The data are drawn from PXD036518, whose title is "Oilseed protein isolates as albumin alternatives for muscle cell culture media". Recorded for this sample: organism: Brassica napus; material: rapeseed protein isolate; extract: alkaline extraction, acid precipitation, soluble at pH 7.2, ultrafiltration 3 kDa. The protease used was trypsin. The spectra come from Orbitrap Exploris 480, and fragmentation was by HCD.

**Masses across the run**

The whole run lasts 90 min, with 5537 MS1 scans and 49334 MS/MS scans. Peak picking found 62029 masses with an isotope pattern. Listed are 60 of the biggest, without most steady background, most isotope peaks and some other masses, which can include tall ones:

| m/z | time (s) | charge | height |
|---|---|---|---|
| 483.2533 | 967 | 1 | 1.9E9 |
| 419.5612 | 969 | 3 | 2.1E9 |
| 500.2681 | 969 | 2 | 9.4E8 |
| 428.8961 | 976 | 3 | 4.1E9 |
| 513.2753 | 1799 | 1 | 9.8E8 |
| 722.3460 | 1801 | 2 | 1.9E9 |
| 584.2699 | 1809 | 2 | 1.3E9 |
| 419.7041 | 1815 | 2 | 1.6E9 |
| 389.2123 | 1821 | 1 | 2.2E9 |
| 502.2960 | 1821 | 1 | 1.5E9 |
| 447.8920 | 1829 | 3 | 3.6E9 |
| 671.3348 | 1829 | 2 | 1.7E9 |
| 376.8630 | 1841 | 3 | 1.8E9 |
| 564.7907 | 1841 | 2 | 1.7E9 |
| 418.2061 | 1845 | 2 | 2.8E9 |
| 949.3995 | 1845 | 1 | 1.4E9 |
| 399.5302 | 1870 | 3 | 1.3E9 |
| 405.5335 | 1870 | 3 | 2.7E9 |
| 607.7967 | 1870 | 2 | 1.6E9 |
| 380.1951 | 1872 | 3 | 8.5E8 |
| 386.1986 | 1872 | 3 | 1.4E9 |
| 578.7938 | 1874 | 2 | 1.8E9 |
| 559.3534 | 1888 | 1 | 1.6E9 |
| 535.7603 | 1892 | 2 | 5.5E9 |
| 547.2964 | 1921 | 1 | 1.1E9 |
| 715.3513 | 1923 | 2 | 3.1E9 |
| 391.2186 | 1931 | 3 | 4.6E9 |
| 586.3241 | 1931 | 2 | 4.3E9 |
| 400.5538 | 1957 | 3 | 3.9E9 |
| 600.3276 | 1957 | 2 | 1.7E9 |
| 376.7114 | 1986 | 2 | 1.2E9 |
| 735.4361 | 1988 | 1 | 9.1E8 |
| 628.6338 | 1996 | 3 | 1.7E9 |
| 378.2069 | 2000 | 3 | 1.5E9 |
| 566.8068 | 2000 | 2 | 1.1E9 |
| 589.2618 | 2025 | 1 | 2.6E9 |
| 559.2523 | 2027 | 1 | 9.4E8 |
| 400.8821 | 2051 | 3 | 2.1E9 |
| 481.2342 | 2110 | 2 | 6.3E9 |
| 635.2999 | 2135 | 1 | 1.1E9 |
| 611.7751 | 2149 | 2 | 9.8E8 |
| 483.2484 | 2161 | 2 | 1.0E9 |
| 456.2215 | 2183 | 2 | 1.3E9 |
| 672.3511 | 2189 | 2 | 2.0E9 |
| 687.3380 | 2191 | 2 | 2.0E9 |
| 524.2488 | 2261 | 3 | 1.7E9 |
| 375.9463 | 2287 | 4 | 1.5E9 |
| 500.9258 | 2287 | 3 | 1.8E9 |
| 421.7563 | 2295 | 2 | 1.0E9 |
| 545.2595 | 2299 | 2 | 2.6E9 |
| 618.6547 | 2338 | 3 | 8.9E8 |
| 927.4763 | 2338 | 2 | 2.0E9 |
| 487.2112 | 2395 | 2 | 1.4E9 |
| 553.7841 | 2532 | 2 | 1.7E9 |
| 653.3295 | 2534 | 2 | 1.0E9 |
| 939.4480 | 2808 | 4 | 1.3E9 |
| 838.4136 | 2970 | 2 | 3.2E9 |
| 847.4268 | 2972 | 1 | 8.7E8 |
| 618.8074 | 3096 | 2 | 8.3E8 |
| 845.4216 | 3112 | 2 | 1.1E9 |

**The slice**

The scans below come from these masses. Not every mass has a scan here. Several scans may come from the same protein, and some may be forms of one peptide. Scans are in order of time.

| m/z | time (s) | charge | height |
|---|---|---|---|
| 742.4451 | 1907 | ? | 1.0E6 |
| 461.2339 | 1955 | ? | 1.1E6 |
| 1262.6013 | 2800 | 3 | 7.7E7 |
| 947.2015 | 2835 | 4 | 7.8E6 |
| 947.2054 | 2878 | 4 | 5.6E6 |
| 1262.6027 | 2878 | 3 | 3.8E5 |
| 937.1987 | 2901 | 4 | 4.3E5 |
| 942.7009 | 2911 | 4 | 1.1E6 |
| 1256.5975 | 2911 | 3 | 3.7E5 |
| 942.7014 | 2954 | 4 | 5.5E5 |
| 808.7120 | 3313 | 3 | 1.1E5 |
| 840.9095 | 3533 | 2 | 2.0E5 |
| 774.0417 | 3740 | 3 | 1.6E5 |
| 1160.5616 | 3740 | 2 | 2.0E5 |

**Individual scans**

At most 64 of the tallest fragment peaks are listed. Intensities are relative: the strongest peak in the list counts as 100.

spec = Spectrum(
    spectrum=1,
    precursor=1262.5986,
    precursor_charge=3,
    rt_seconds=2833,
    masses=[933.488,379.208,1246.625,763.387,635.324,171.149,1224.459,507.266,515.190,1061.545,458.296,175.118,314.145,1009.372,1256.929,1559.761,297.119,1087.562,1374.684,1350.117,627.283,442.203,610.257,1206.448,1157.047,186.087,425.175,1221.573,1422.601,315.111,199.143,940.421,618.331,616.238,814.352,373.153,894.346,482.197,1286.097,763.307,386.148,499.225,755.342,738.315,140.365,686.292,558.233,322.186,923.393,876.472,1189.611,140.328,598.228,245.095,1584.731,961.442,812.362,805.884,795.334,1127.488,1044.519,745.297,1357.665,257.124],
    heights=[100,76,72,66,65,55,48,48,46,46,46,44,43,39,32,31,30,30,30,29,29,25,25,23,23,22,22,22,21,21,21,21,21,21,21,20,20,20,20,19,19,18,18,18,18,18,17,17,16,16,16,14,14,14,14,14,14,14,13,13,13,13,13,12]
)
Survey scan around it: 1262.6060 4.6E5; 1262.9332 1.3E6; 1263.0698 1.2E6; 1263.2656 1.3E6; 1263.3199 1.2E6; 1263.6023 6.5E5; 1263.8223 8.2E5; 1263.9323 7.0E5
Top hit: PQSPQQRPPLLQQC[+57.0215]C[+57.0215]N[+0.9840]ELHQEEPLC[+57.0215]VC[+57.0215]PTLK
Confidence: 15%
Lower-ranked matches: PQ[+0.9840]SPQQRPPLLQQC[+57.0215]C[+57.0215]NELHQEEPLC[+57.0215]VC[+57.0215]PTLK 15%; PQSPQQRPPLLQ[+0.9840]QC[+57.0215]C[+57.0215]NELHQEEPLC[+57.0215]VC[+57.0215]PTLK 5%; PQSPQ[+0.9840]QRPPLLQQC[+57.0215]C[+57.0215]NELHQEEPLC[+57.0215]VC[+57.0215]PTLK 5%
Positional isomers that this scan does not fully resolve.
Fragment matches (first sequence): 458.296 y4, 1256.929 precursor-NH3(3+), 1087.562 y9, 1350.117 b22(2+), 1157.047 b19(2+), 618.331 y5, 1584.731 b26(2+), 805.884 y13(2+)

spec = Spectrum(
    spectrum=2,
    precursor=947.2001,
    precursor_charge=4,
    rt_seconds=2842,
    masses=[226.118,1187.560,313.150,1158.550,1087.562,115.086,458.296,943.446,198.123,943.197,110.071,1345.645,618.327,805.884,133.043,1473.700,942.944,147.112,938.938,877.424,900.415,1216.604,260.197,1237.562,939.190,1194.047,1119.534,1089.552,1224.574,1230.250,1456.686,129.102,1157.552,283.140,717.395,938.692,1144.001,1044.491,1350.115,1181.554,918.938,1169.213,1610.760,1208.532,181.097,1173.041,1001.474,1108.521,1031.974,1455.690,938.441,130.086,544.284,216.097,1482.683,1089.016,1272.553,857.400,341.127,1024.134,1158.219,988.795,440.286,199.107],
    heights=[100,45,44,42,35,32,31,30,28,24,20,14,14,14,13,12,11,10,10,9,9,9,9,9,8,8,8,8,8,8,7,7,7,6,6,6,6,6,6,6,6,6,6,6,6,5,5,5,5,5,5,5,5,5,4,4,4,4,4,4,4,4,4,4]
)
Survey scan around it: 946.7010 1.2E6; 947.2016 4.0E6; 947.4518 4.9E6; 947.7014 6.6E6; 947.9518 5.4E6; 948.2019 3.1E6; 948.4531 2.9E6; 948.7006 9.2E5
Top hit: PQSPQQRPPLLQQ[+0.9840]C[+57.0215]C[+57.0215]NELHQEEPLC[+57.0215]VC[+57.0215]PTLK
Confidence: 55%
Lower-ranked matches: PQSPQQRPPLLQ[+0.9840]QC[+57.0215]C[+57.0215]NELHQEEPLC[+57.0215]VC[+57.0215]PTLK 20%; PQSPQQRPPLLQQC[+57.0215]C[+57.0215]N[+0.9840]ELHQEEPLC[+57.0215]VC[+57.0215]PTLK 15%
Positional isomers that this scan does not fully resolve.
Fragment matches (first sequence): 226.118 b2, 1187.560 y29(3+), 313.150 b3, 1158.550 y28(3+), 1087.562 y9, 458.296 y4, 943.446 precursor-NH3(4+) 13C2, 198.123 a2, 943.197 precursor-NH3(4+) 13C, 110.071 Imm-H, 1345.645 y11, 618.327 y5, 805.884 y13(2+), 133.043 Imm-C(cam), 1473.700 y12, 942.944 precursor-NH3(4+), 147.112 y1, 877.424 y7, 900.415 b22(3+), 1216.604 y10, 260.197 y2, 1230.250 y30(3+), 1456.686 y12-NH3, 129.102 y1-H2O, 717.395 y6, 1144.001 y18(2+), 1350.115 b22(2+), 1610.760 y13, 1208.532 y19(2+), 181.097 internal-PT-H2O, 1031.974 b17(2+), 1455.690 y12-H2O, 130.086 y1-NH3, 544.284 y9(2+), 216.097 internal-QS, 1482.683 y24(2+), 1272.553 y20(2+), 857.400 b21(3+), 988.795 y24(3+), 440.286 y4-H2O, 199.107 internal-PT

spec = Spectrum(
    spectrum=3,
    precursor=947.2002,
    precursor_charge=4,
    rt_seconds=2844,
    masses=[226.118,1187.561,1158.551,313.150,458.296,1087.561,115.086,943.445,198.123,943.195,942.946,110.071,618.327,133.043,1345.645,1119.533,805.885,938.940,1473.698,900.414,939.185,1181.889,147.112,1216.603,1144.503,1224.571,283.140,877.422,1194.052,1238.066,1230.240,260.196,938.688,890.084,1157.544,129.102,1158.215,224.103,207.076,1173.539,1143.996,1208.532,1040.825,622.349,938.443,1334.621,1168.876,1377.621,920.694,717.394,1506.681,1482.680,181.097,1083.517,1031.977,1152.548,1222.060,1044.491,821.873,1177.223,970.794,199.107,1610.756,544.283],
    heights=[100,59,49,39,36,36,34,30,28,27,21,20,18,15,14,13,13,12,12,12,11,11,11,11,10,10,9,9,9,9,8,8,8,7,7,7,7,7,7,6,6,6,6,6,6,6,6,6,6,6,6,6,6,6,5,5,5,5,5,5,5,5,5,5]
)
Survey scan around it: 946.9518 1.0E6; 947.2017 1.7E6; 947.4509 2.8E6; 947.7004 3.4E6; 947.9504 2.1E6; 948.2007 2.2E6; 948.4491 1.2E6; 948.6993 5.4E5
Top hit: PQSPQQRPPLLQQ[+0.9840]C[+57.0215]C[+57.0215]NELHQEEPLC[+57.0215]VC[+57.0215]PTLK
Confidence: 30%
Lower-ranked matches: PQSPQQRPPLLQQC[+57.0215]C[+57.0215]N[+0.9840]ELHQEEPLC[+57.0215]VC[+57.0215]PTLK 25%; PQSPQ[+0.9840]QRPPLLQQC[+57.0215]C[+57.0215]NELHQEEPLC[+57.0215]VC[+57.0215]PTLK 15%; PQSPQQ[+0.9840]RPPLLQQC[+57.0215]C[+57.0215]NELHQEEPLC[+57.0215]VC[+57.0215]PTLK 15%
Positional isomers that this scan does not fully resolve.
Fragment matches (first sequence): 226.118 b2, 1187.561 y29(3+), 1158.551 y28(3+), 313.150 b3, 458.296 y4, 1087.561 y9, 943.445 precursor-NH3(4+) 13C2, 198.123 a2, 943.195 precursor-NH3(4+) 13C, 942.946 precursor-NH3(4+), 110.071 Imm-H, 618.327 y5, 133.043 Imm-C(cam), 1345.645 y11, 805.885 y13(2+), 1473.698 y12, 900.414 b22(3+), 147.112 y1, 1216.603 y10, 1144.503 y18(2+) 13C, 877.422 y7, 1230.240 y30(3+), 260.196 y2, 129.102 y1-H2O, 1143.996 y18(2+), 1040.825 y25(3+), 717.394 y6, 1482.680 y24(2+), 181.097 internal-PT-H2O, 1083.517 y26(3+), 1031.977 b17(2+), 199.107 internal-PT, 1610.756 y13, 544.283 y9(2+)

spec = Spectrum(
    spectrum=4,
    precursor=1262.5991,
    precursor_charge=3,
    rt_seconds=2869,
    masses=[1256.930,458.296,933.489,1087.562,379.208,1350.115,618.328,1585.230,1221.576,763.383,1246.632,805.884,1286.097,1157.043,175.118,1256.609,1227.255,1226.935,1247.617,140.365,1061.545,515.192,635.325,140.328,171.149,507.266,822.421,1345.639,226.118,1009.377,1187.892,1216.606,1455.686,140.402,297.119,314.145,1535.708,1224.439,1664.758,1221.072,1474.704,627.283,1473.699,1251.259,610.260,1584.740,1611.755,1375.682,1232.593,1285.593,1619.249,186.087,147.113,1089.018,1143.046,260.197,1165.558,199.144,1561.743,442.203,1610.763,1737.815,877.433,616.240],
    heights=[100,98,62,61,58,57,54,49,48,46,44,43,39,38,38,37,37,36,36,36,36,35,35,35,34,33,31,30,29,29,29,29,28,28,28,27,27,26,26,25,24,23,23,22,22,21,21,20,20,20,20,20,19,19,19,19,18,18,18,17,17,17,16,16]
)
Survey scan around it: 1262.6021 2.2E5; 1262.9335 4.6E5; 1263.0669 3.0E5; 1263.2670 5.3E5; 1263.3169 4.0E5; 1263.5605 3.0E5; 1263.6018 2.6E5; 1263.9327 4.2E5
Top hit: PQSPQQRPPLLQQC[+57.0215]C[+57.0215]N[+0.9840]ELHQEEPLC[+57.0215]VC[+57.0215]PTLK
Confidence: 50%
Lower-ranked matches: PQSPQQRPPLLQ[+0.9840]QC[+57.0215]C[+57.0215]NELHQEEPLC[+57.0215]VC[+57.0215]PTLK 20%; PQSPQQRPPLLQQ[+0.9840]C[+57.0215]C[+57.0215]NELHQEEPLC[+57.0215]VC[+57.0215]PTLK 15%
Positional isomers that this scan does not fully resolve.
Fragment matches (first sequence): 1256.930 precursor-NH3(3+), 458.296 y4, 1087.562 y9, 379.208 internal-LHQ, 1350.115 b22(2+), 618.328 y5, 1585.230 b26(2+) 13C, 1221.576 b20(2+) 13C, 805.884 y13(2+), 1286.097 b21(2+) 13C, 1157.043 b19(2+), 822.421 b7, 1345.639 y11, 226.118 b2, 1216.606 y10, 1455.686 y12-H2O, 1664.758 b27(2+), 1221.072 b20(2+), 1474.704 y12 13C, 1473.699 y12, 1584.740 b26(2+), 1611.755 y13 13C, 1285.593 b21(2+), 147.113 y1, 260.197 y2, 1610.763 y13, 877.433 y7

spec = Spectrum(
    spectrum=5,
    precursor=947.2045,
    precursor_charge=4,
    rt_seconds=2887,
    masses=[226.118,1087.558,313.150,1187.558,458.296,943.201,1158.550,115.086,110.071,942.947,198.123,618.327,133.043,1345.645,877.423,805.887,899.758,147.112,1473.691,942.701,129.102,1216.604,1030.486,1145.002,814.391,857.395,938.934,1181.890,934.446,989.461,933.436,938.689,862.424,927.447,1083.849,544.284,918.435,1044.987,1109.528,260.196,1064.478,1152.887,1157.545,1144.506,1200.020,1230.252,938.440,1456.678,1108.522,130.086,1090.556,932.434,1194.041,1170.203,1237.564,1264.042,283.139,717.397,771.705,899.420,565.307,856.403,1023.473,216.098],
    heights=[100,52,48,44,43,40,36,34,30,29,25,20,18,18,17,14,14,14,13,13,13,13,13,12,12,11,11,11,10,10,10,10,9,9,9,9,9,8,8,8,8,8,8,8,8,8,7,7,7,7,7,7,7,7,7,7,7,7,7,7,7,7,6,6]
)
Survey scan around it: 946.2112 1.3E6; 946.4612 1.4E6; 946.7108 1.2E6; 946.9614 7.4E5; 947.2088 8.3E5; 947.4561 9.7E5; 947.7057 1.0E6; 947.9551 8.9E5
Top hit: PQSPQQRPPLLQQC[+57.0215]C[+57.0215]N[+0.9840]ELHQEEPLC[+57.0215]VC[+57.0215]PTLK
Confidence: 50%
Lower-ranked matches: PQSPQQRPPLLQQC[+57.0215]C[+57.0215]NELHQEEPLC[+57.0215]VC[+57.0215]PTLK isolated at M+1 40%
A deamidated peptide is hard to tell from a heavier isotope of the unmodified one.
Fragment matches (first sequence): 226.118 b2, 1087.558 y9, 313.150 b3, 1187.558 y29(3+), 458.296 y4, 943.201 precursor-NH3(4+) 13C, 1158.550 y28(3+), 110.071 Imm-H, 942.947 precursor-NH3(4+), 198.123 a2, 618.327 y5, 133.043 Imm-C(cam), 1345.645 y11, 877.423 y7, 805.887 y13(2+), 147.112 y1, 1473.691 y12, 942.701 precursor-H2O(4+), 129.102 y1-H2O, 1216.604 y10, 814.391 b20(3+), 857.395 b21(3+), 862.424 y14(2+), 544.284 y9(2+), 918.435 y15-NH3(2+), 260.196 y2, 1064.478 y17(2+), 1230.252 y30(3+), 1456.678 y12-NH3, 130.086 y1-NH3, 1264.042 y20-NH3(2+), 717.397 y6, 771.705 b19(3+), 565.307 b10(2+), 216.098 internal-QS

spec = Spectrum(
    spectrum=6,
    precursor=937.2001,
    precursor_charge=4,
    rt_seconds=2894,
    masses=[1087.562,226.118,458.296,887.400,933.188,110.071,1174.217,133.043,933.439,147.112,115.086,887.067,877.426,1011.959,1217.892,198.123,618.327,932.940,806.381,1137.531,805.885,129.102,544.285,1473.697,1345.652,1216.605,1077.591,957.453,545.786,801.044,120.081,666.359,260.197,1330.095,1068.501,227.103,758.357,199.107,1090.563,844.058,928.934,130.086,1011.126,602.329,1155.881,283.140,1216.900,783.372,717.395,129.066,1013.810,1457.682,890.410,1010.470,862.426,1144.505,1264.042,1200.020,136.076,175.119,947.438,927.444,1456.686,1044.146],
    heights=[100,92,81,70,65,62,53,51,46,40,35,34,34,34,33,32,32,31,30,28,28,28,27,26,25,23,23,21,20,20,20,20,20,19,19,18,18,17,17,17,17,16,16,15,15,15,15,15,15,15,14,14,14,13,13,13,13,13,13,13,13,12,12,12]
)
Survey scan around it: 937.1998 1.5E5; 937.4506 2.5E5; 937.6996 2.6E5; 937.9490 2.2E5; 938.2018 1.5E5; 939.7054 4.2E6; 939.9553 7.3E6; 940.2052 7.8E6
Top hit: SQ[+0.9840]GPQQRPPLLQQC[+57.0215]C[+57.0215]NELHQEEPLC[+57.0215]VC[+57.0215]PTLK
Confidence: 45%
Lower-ranked matches: SQGPQ[+0.9840]QRPPLLQQC[+57.0215]C[+57.0215]NELHQEEPLC[+57.0215]VC[+57.0215]PTLK 20%; SQGPQQ[+0.9840]RPPLLQQC[+57.0215]C[+57.0215]NELHQEEPLC[+57.0215]VC[+57.0215]PTLK 20%
Positional isomers that this scan does not fully resolve.
Fragment matches (first sequence): 1087.562 y9, 226.118 internal-PQ, 458.296 y4, 887.400 b22(3+) 13C, 933.188 precursor-NH3(4+) 13C, 110.071 Imm-H, 133.043 Imm-C(cam), 933.439 precursor-NH3(4+) 13C2, 147.112 y1, 887.067 b22(3+), 877.426 y7, 1011.959 b17(2+), 198.123 internal-PQ-CO, 618.327 y5, 932.940 precursor-NH3(4+), 806.381 y13(2+) 13C, 805.885 y13(2+), 129.102 y1-H2O, 544.285 y9(2+), 1473.697 y12, 1345.652 y11, 1216.605 y10, 545.786 b10(2+), 801.044 b20(3+), 666.359 b12(2+), 260.197 y2, 1330.095 b22(2+), 1068.501 b18(2+), 227.103 internal-EP, 758.357 b19(3+), 199.107 internal-PT, 1090.563 b10, 844.058 b21(3+), 130.086 y1-NH3, 602.329 b11(2+), 283.140 internal-GPQ, 783.372 b7, 717.395 y6, 1457.682 y12-NH3 13C, 890.410 b15(2+), 1010.470 b25(3+), 862.426 y14(2+), 947.438 b16(2+), 1456.686 y12-NH3

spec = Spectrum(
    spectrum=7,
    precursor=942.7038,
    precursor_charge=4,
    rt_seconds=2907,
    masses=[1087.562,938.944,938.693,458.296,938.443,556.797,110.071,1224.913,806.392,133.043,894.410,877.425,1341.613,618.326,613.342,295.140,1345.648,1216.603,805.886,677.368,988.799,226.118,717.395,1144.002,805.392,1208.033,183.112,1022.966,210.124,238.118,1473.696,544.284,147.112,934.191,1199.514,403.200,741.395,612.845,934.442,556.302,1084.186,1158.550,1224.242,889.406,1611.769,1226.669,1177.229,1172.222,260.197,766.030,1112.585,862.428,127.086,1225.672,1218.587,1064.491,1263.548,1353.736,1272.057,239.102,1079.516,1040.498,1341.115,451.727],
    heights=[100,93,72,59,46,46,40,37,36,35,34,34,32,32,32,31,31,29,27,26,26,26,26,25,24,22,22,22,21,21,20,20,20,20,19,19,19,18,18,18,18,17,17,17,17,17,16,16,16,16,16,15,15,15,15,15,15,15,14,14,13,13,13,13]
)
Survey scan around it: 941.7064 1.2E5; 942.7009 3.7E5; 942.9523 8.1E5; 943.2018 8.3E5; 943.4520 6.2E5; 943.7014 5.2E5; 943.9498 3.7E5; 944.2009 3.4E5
Top hit: PQSPQ[-17.0265]QRPPLLQQC[+57.0215]C[+57.0215]NELHQEEPLC[+57.0215]VC[+57.0215]PTLK
Confidence: 35%
Lower-ranked matches: PQSPQQ[-17.0265]RPPLLQQC[+57.0215]C[+57.0215]NELHQEEPLC[+57.0215]VC[+57.0215]PTLK 35%
Positional isomers that this scan does not fully resolve.
Fragment matches (first sequence): 1087.562 y9, 938.944 precursor-NH3(4+) 13C2, 938.693 precursor-NH3(4+) 13C, 458.296 y4, 938.443 precursor-NH3(4+), 556.797 b10(2+), 110.071 Imm-H, 806.392 y13(2+) 13C, 133.043 Imm-C(cam), 894.410 b22(3+), 877.425 y7, 1341.613 b22(2+) 13C, 618.326 y5, 613.342 b11(2+), 295.140 b3-H2O, 1345.648 y11, 1216.603 y10, 805.886 y13(2+), 677.368 b12(2+), 226.118 b2, 717.395 y6, 1144.002 y18(2+), 805.392 b7, 1208.033 y19(2+), 1022.966 b17(2+), 1473.696 y12, 544.284 y9(2+), 147.112 y1, 1199.514 y19-NH3(2+), 403.200 b7(2+), 741.395 b13(2+), 1224.242 y30(3+), 1226.669 b11 13C, 260.197 y2, 1112.585 b10, 862.428 y14(2+), 1225.672 b11, 1263.548 y20-NH3(2+), 1353.736 b12, 1272.057 y20(2+), 1079.516 b18(2+), 1040.498 y25(3+), 1341.115 b22(2+), 451.727 b8(2+)

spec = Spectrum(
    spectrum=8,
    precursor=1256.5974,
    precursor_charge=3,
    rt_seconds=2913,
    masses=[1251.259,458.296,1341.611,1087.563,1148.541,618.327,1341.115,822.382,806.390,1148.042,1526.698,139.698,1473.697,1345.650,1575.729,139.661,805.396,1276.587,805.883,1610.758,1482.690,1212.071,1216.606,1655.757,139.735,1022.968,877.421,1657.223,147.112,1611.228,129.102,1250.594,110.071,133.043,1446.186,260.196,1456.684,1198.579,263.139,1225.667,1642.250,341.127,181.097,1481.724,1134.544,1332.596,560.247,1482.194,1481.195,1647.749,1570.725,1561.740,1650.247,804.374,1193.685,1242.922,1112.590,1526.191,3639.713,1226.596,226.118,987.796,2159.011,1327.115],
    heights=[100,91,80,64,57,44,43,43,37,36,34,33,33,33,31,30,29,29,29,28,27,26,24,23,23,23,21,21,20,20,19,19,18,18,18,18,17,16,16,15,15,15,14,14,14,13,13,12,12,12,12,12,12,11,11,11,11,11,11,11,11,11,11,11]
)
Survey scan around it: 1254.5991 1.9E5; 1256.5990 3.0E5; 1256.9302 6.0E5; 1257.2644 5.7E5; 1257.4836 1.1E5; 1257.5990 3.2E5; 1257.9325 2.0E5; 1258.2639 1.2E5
Top hit: PQSPQ[-17.0265]QRPPLLQQC[+57.0215]C[+57.0215]NELHQEEPLC[+57.0215]VC[+57.0215]PTLK
Confidence: 35%
Lower-ranked matches: PQSPQQ[-17.0265]RPPLLQQC[+57.0215]C[+57.0215]NELHQEEPLC[+57.0215]VC[+57.0215]PTLK 35%
Positional isomers that this scan does not fully resolve.
Fragment matches (first sequence): 458.296 y4, 1341.611 b22(2+) 13C, 1087.563 y9, 1148.541 b19(2+) 13C, 618.327 y5, 1341.115 b22(2+), 806.390 y13(2+) 13C, 1148.042 b19(2+), 1526.698 b25(2+) 13C, 1473.697 y12, 1345.650 y11, 1575.729 b26(2+), 805.396 b7, 1276.587 b21(2+), 805.883 y13(2+), 1610.758 y13, 1482.690 y24(2+) 13C, 1212.071 b20(2+), 1216.606 y10, 1655.757 b27(2+), 1022.968 b17(2+), 877.421 y7, 147.112 y1, 129.102 y1-H2O, 1250.594 precursor-H2O(3+), 110.071 Imm-H, 133.043 Imm-C(cam), 1446.186 b24(2+), 260.196 y2, 1456.684 y12-NH3, 1225.667 b11, 1332.596 b22-NH3(2+), 1482.194 y24(2+), 1112.590 b10, 1526.191 b25(2+), 226.118 b2

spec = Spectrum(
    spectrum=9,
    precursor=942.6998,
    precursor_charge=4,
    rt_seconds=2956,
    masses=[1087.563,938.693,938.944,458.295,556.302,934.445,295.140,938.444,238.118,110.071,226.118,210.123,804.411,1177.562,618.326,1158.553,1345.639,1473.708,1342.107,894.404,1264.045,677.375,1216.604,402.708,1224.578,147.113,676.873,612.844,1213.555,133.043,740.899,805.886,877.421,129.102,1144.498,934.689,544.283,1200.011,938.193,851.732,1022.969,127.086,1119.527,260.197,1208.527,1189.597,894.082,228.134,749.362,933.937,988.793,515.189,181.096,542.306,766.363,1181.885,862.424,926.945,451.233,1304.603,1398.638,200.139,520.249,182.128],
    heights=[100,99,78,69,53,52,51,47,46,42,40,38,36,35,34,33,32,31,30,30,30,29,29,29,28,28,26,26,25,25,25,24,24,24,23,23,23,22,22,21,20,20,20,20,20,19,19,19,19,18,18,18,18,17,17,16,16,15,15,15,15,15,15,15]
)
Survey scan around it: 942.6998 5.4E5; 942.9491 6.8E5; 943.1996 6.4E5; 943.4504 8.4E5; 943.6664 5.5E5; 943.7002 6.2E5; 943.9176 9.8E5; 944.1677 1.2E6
Top hit: PQSPQQRPPLLQ[-17.0265]QC[+57.0215]C[+57.0215]NELHQEEPLC[+57.0215]VC[+57.0215]PTLK
Confidence: 10%
Lower-ranked matches: PQSPQQ[-17.0265]RPPLLQQC[+57.0215]C[+57.0215]NELHQEEPLC[+57.0215]VC[+57.0215]PTLK 10%; PQSPQ[-17.0265]QRPPLLQQC[+57.0215]C[+57.0215]NELHQEEPLC[+57.0215]VC[+57.0215]PTLK 5%; PQSPQQRPPLLQQC[+57.0215]C[+57.0215]N[-17.0265]ELHQEEPLC[+57.0215]VC[+57.0215]PTLK 5%
Positional isomers that this scan does not fully resolve.
Fragment matches (first sequence): 1087.563 y9, 938.693 precursor-NH3(4+) 13C, 938.944 precursor-NH3(4+) 13C2, 458.295 y4, 556.302 b10-H2O(2+), 295.140 b3-H2O, 938.444 precursor-NH3(4+), 110.071 Imm-H, 226.118 b2, 804.411 b7-H2O, 618.326 y5, 1345.639 y11, 1473.708 y12, 894.404 b22(3+), 1216.604 y10, 402.708 b7-H2O(2+), 147.113 y1, 612.844 b11-H2O(2+), 133.043 Imm-C(cam), 805.886 y13(2+), 877.421 y7, 129.102 y1-H2O, 544.283 y9(2+), 938.193 precursor-H2O(4+), 1022.969 b17(2+), 260.197 y2, 862.424 y14(2+), 926.945 y15(2+), 451.233 b8-H2O(2+), 520.249 b5-H2O

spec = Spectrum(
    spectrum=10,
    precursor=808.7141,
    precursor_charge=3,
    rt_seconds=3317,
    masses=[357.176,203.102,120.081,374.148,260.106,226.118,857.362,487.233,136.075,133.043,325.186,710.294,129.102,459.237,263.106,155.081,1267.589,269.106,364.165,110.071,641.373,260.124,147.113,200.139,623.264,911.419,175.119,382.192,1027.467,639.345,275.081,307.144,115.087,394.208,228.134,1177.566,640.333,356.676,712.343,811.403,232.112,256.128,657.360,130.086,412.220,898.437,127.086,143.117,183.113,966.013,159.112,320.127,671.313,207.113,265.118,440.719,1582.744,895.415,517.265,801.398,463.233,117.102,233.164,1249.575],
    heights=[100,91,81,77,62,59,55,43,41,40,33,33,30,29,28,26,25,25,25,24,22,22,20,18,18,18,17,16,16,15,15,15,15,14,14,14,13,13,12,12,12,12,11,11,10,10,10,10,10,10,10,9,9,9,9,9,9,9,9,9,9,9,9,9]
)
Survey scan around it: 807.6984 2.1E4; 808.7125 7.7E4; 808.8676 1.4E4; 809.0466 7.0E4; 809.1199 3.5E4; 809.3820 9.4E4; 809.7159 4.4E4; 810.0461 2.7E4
Top hit: VC[+57.0215]NIPQVSIC[+57.0215]PFQ[+0.9840]KTMPGPSY
Confidence: 55%
Lower-ranked matches: VC[+57.0215]NIPQVSIC[+57.0215]PFQKTMPGPSY isolated at M+1 15%
A deamidated peptide is hard to tell from a heavier isotope of the unmodified one.
Fragment matches (first sequence): 120.081 Imm-F, 374.148 b3, 260.106 b2, 487.233 b4, 136.075 Imm-Y, 133.043 Imm-C(cam), 325.186 internal-NIP, 459.237 a4, 712.343 b6, 811.403 b7, 232.112 a2, 412.220 internal-PQVS, 898.437 b8, 440.719 y8(2+)

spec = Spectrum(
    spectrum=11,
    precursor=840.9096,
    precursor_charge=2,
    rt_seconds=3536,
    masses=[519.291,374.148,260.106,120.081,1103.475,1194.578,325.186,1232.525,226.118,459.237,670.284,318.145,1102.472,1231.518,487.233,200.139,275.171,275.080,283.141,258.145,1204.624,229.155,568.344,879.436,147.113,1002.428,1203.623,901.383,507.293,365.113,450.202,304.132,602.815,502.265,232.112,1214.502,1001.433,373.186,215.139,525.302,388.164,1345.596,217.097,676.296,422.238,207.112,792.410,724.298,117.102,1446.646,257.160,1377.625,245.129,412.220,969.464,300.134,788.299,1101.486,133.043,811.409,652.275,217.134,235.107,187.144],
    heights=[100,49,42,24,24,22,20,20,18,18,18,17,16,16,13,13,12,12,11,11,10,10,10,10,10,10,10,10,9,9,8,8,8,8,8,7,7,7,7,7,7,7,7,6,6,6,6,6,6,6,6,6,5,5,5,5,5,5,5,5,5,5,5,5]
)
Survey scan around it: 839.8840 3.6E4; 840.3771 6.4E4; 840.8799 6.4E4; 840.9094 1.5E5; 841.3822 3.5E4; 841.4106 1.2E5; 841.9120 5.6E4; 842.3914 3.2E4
Top hit: VC[+57.0215]NIPQVSIC[+47.9847]PFQK
Confidence: 90%
Fragment matches: 519.291 y4, 374.148 b3, 260.106 b2, 120.081 Imm-F, 1194.578 y10, 325.186 internal-NIP, 226.118 internal-PQ, 459.237 a4, 670.284 y5, 487.233 b4, 275.171 y2, 275.080 internal-C[+57.0215]N, 258.145 y2-NH3, 147.113 y1, 502.265 y4-NH3, 232.112 a2, 373.186 internal-PFQ, 525.302 internal-PQVSI, 388.164 internal-C[+57.0215]NI, 676.296 internal-PQVSIC[+47.9847], 422.238 y3, 257.160 y2-H2O, 245.129 internal-PF, 412.220 internal-PQVS, 969.464 y8, 133.043 Imm-C(cam), 811.409 b7, 217.134 internal-PF-CO

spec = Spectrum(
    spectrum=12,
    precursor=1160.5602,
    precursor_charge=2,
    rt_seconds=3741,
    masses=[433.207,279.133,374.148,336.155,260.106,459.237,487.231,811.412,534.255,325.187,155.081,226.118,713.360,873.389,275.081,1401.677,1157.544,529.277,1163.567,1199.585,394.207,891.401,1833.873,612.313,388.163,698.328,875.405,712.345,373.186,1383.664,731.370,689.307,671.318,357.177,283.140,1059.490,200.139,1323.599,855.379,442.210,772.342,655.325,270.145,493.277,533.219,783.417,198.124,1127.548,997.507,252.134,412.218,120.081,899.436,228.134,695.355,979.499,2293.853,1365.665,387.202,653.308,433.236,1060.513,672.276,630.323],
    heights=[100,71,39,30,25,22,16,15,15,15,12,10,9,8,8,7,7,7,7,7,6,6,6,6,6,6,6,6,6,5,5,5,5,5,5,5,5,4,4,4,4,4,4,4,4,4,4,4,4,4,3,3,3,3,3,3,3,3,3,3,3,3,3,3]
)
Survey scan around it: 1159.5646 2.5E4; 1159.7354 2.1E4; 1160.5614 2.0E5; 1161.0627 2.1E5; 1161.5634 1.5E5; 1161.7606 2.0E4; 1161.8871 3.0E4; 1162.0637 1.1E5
Top hit: VC[+57.0215]NIPQVSVC[+57.0215]PFQK[+27.9949]TTPGPY
Confidence: 90%
Fragment matches: 433.207 y4, 279.133 y2, 374.148 b3, 336.155 y3, 260.106 b2, 459.237 a4, 487.231 b4, 811.412 b7, 534.255 y5, 325.187 internal-NIP, 155.081 internal-PG, 226.118 internal-PQ, 275.081 internal-C[+57.0215]N, 1401.677 b12, 1157.544 b10, 529.277 internal-PFQK[+27.9949], 1163.567 y10, 1833.873 y16, 388.163 internal-C[+57.0215]NI, 712.345 b6, 373.186 internal-PFQ, 1383.664 b12-H2O, 731.370 internal-PFQK[+27.9949]TT, 671.318 internal-PQVSVC[+57.0215], 357.177 internal-TTPG, 200.139 internal-NI-CO, 1323.599 y11, 533.219 internal-C[+57.0215]PFQ, 783.417 a7, 198.124 internal-PQ-CO, 997.507 b9, 252.134 internal-PGP, 412.218 internal-PQVS, 120.081 Imm-F, 228.134 internal-NI, 979.499 b9-H2O, 630.323 internal-PFQK[+27.9949]T

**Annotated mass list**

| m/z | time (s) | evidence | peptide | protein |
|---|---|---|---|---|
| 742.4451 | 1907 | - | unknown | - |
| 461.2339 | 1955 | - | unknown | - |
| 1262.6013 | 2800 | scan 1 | PQSPQQRPPLLQQC[+57.0215]C[+57.0215]N[+0.9840]ELHQEEPLC[+57.0215]VC[+57.0215]PTLK (only a guess) | a variant or close relative of NAP1, if the peptide is right |
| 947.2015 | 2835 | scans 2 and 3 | PQSPQQRPPLLQQ[+0.9840]C[+57.0215]C[+57.0215]NELHQEEPLC[+57.0215]VC[+57.0215]PTLK (site uncertain) | a variant or close relative of NAP1 |
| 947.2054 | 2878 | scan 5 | PQSPQQRPPLLQQC[+57.0215]C[+57.0215]N[+0.9840]ELHQEEPLC[+57.0215]VC[+57.0215]PTLK (uncertain) | a variant or close relative of NAP1 |
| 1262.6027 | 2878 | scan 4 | PQSPQQRPPLLQQC[+57.0215]C[+57.0215]N[+0.9840]ELHQEEPLC[+57.0215]VC[+57.0215]PTLK (site uncertain) | a variant or close relative of NAP1 |
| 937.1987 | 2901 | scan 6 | SQ[+0.9840]GPQQRPPLLQQC[+57.0215]C[+57.0215]NELHQEEPLC[+57.0215]VC[+57.0215]PTLK (site uncertain) | a variant or close relative of NAP1 |
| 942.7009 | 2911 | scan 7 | PQSPQ[-17.0265]QRPPLLQQC[+57.0215]C[+57.0215]NELHQEEPLC[+57.0215]VC[+57.0215]PTLK (only a guess) | a variant or close relative of NAP1, if the peptide is right |
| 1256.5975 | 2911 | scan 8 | PQSPQ[-17.0265]QRPPLLQQC[+57.0215]C[+57.0215]NELHQEEPLC[+57.0215]VC[+57.0215]PTLK (only a guess) | a variant or close relative of NAP1, if the peptide is right |
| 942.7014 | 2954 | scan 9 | PQSPQQRPPLLQ[-17.0265]QC[+57.0215]C[+57.0215]NELHQEEPLC[+57.0215]VC[+57.0215]PTLK (only a guess) | a variant or close relative of NAP1, if the peptide is right |
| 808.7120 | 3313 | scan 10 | VC[+57.0215]NIPQVSIC[+57.0215]PFQ[+0.9840]KTMPGPSY (uncertain) | a variant or close relative of NAP1, if the peptide is right |
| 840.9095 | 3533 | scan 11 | VC[+57.0215]NIPQVSIC[+47.9847]PFQK | a variant or close relative of NAP1 |
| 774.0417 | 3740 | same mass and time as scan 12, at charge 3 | VC[+57.0215]NIPQVSVC[+57.0215]PFQK[+27.9949]TTPGPY | a variant or close relative of NAP1 |
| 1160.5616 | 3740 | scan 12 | VC[+57.0215]NIPQVSVC[+57.0215]PFQK[+27.9949]TTPGPY | a variant or close relative of NAP1 |

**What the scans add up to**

- Scans 2, 3, 4, 5, 6, 11 and 12: 4 peptides of Napin (NAP1, P17333) or of its close relatives. Scans 1, 7, 8, 9 and 10 may belong here too.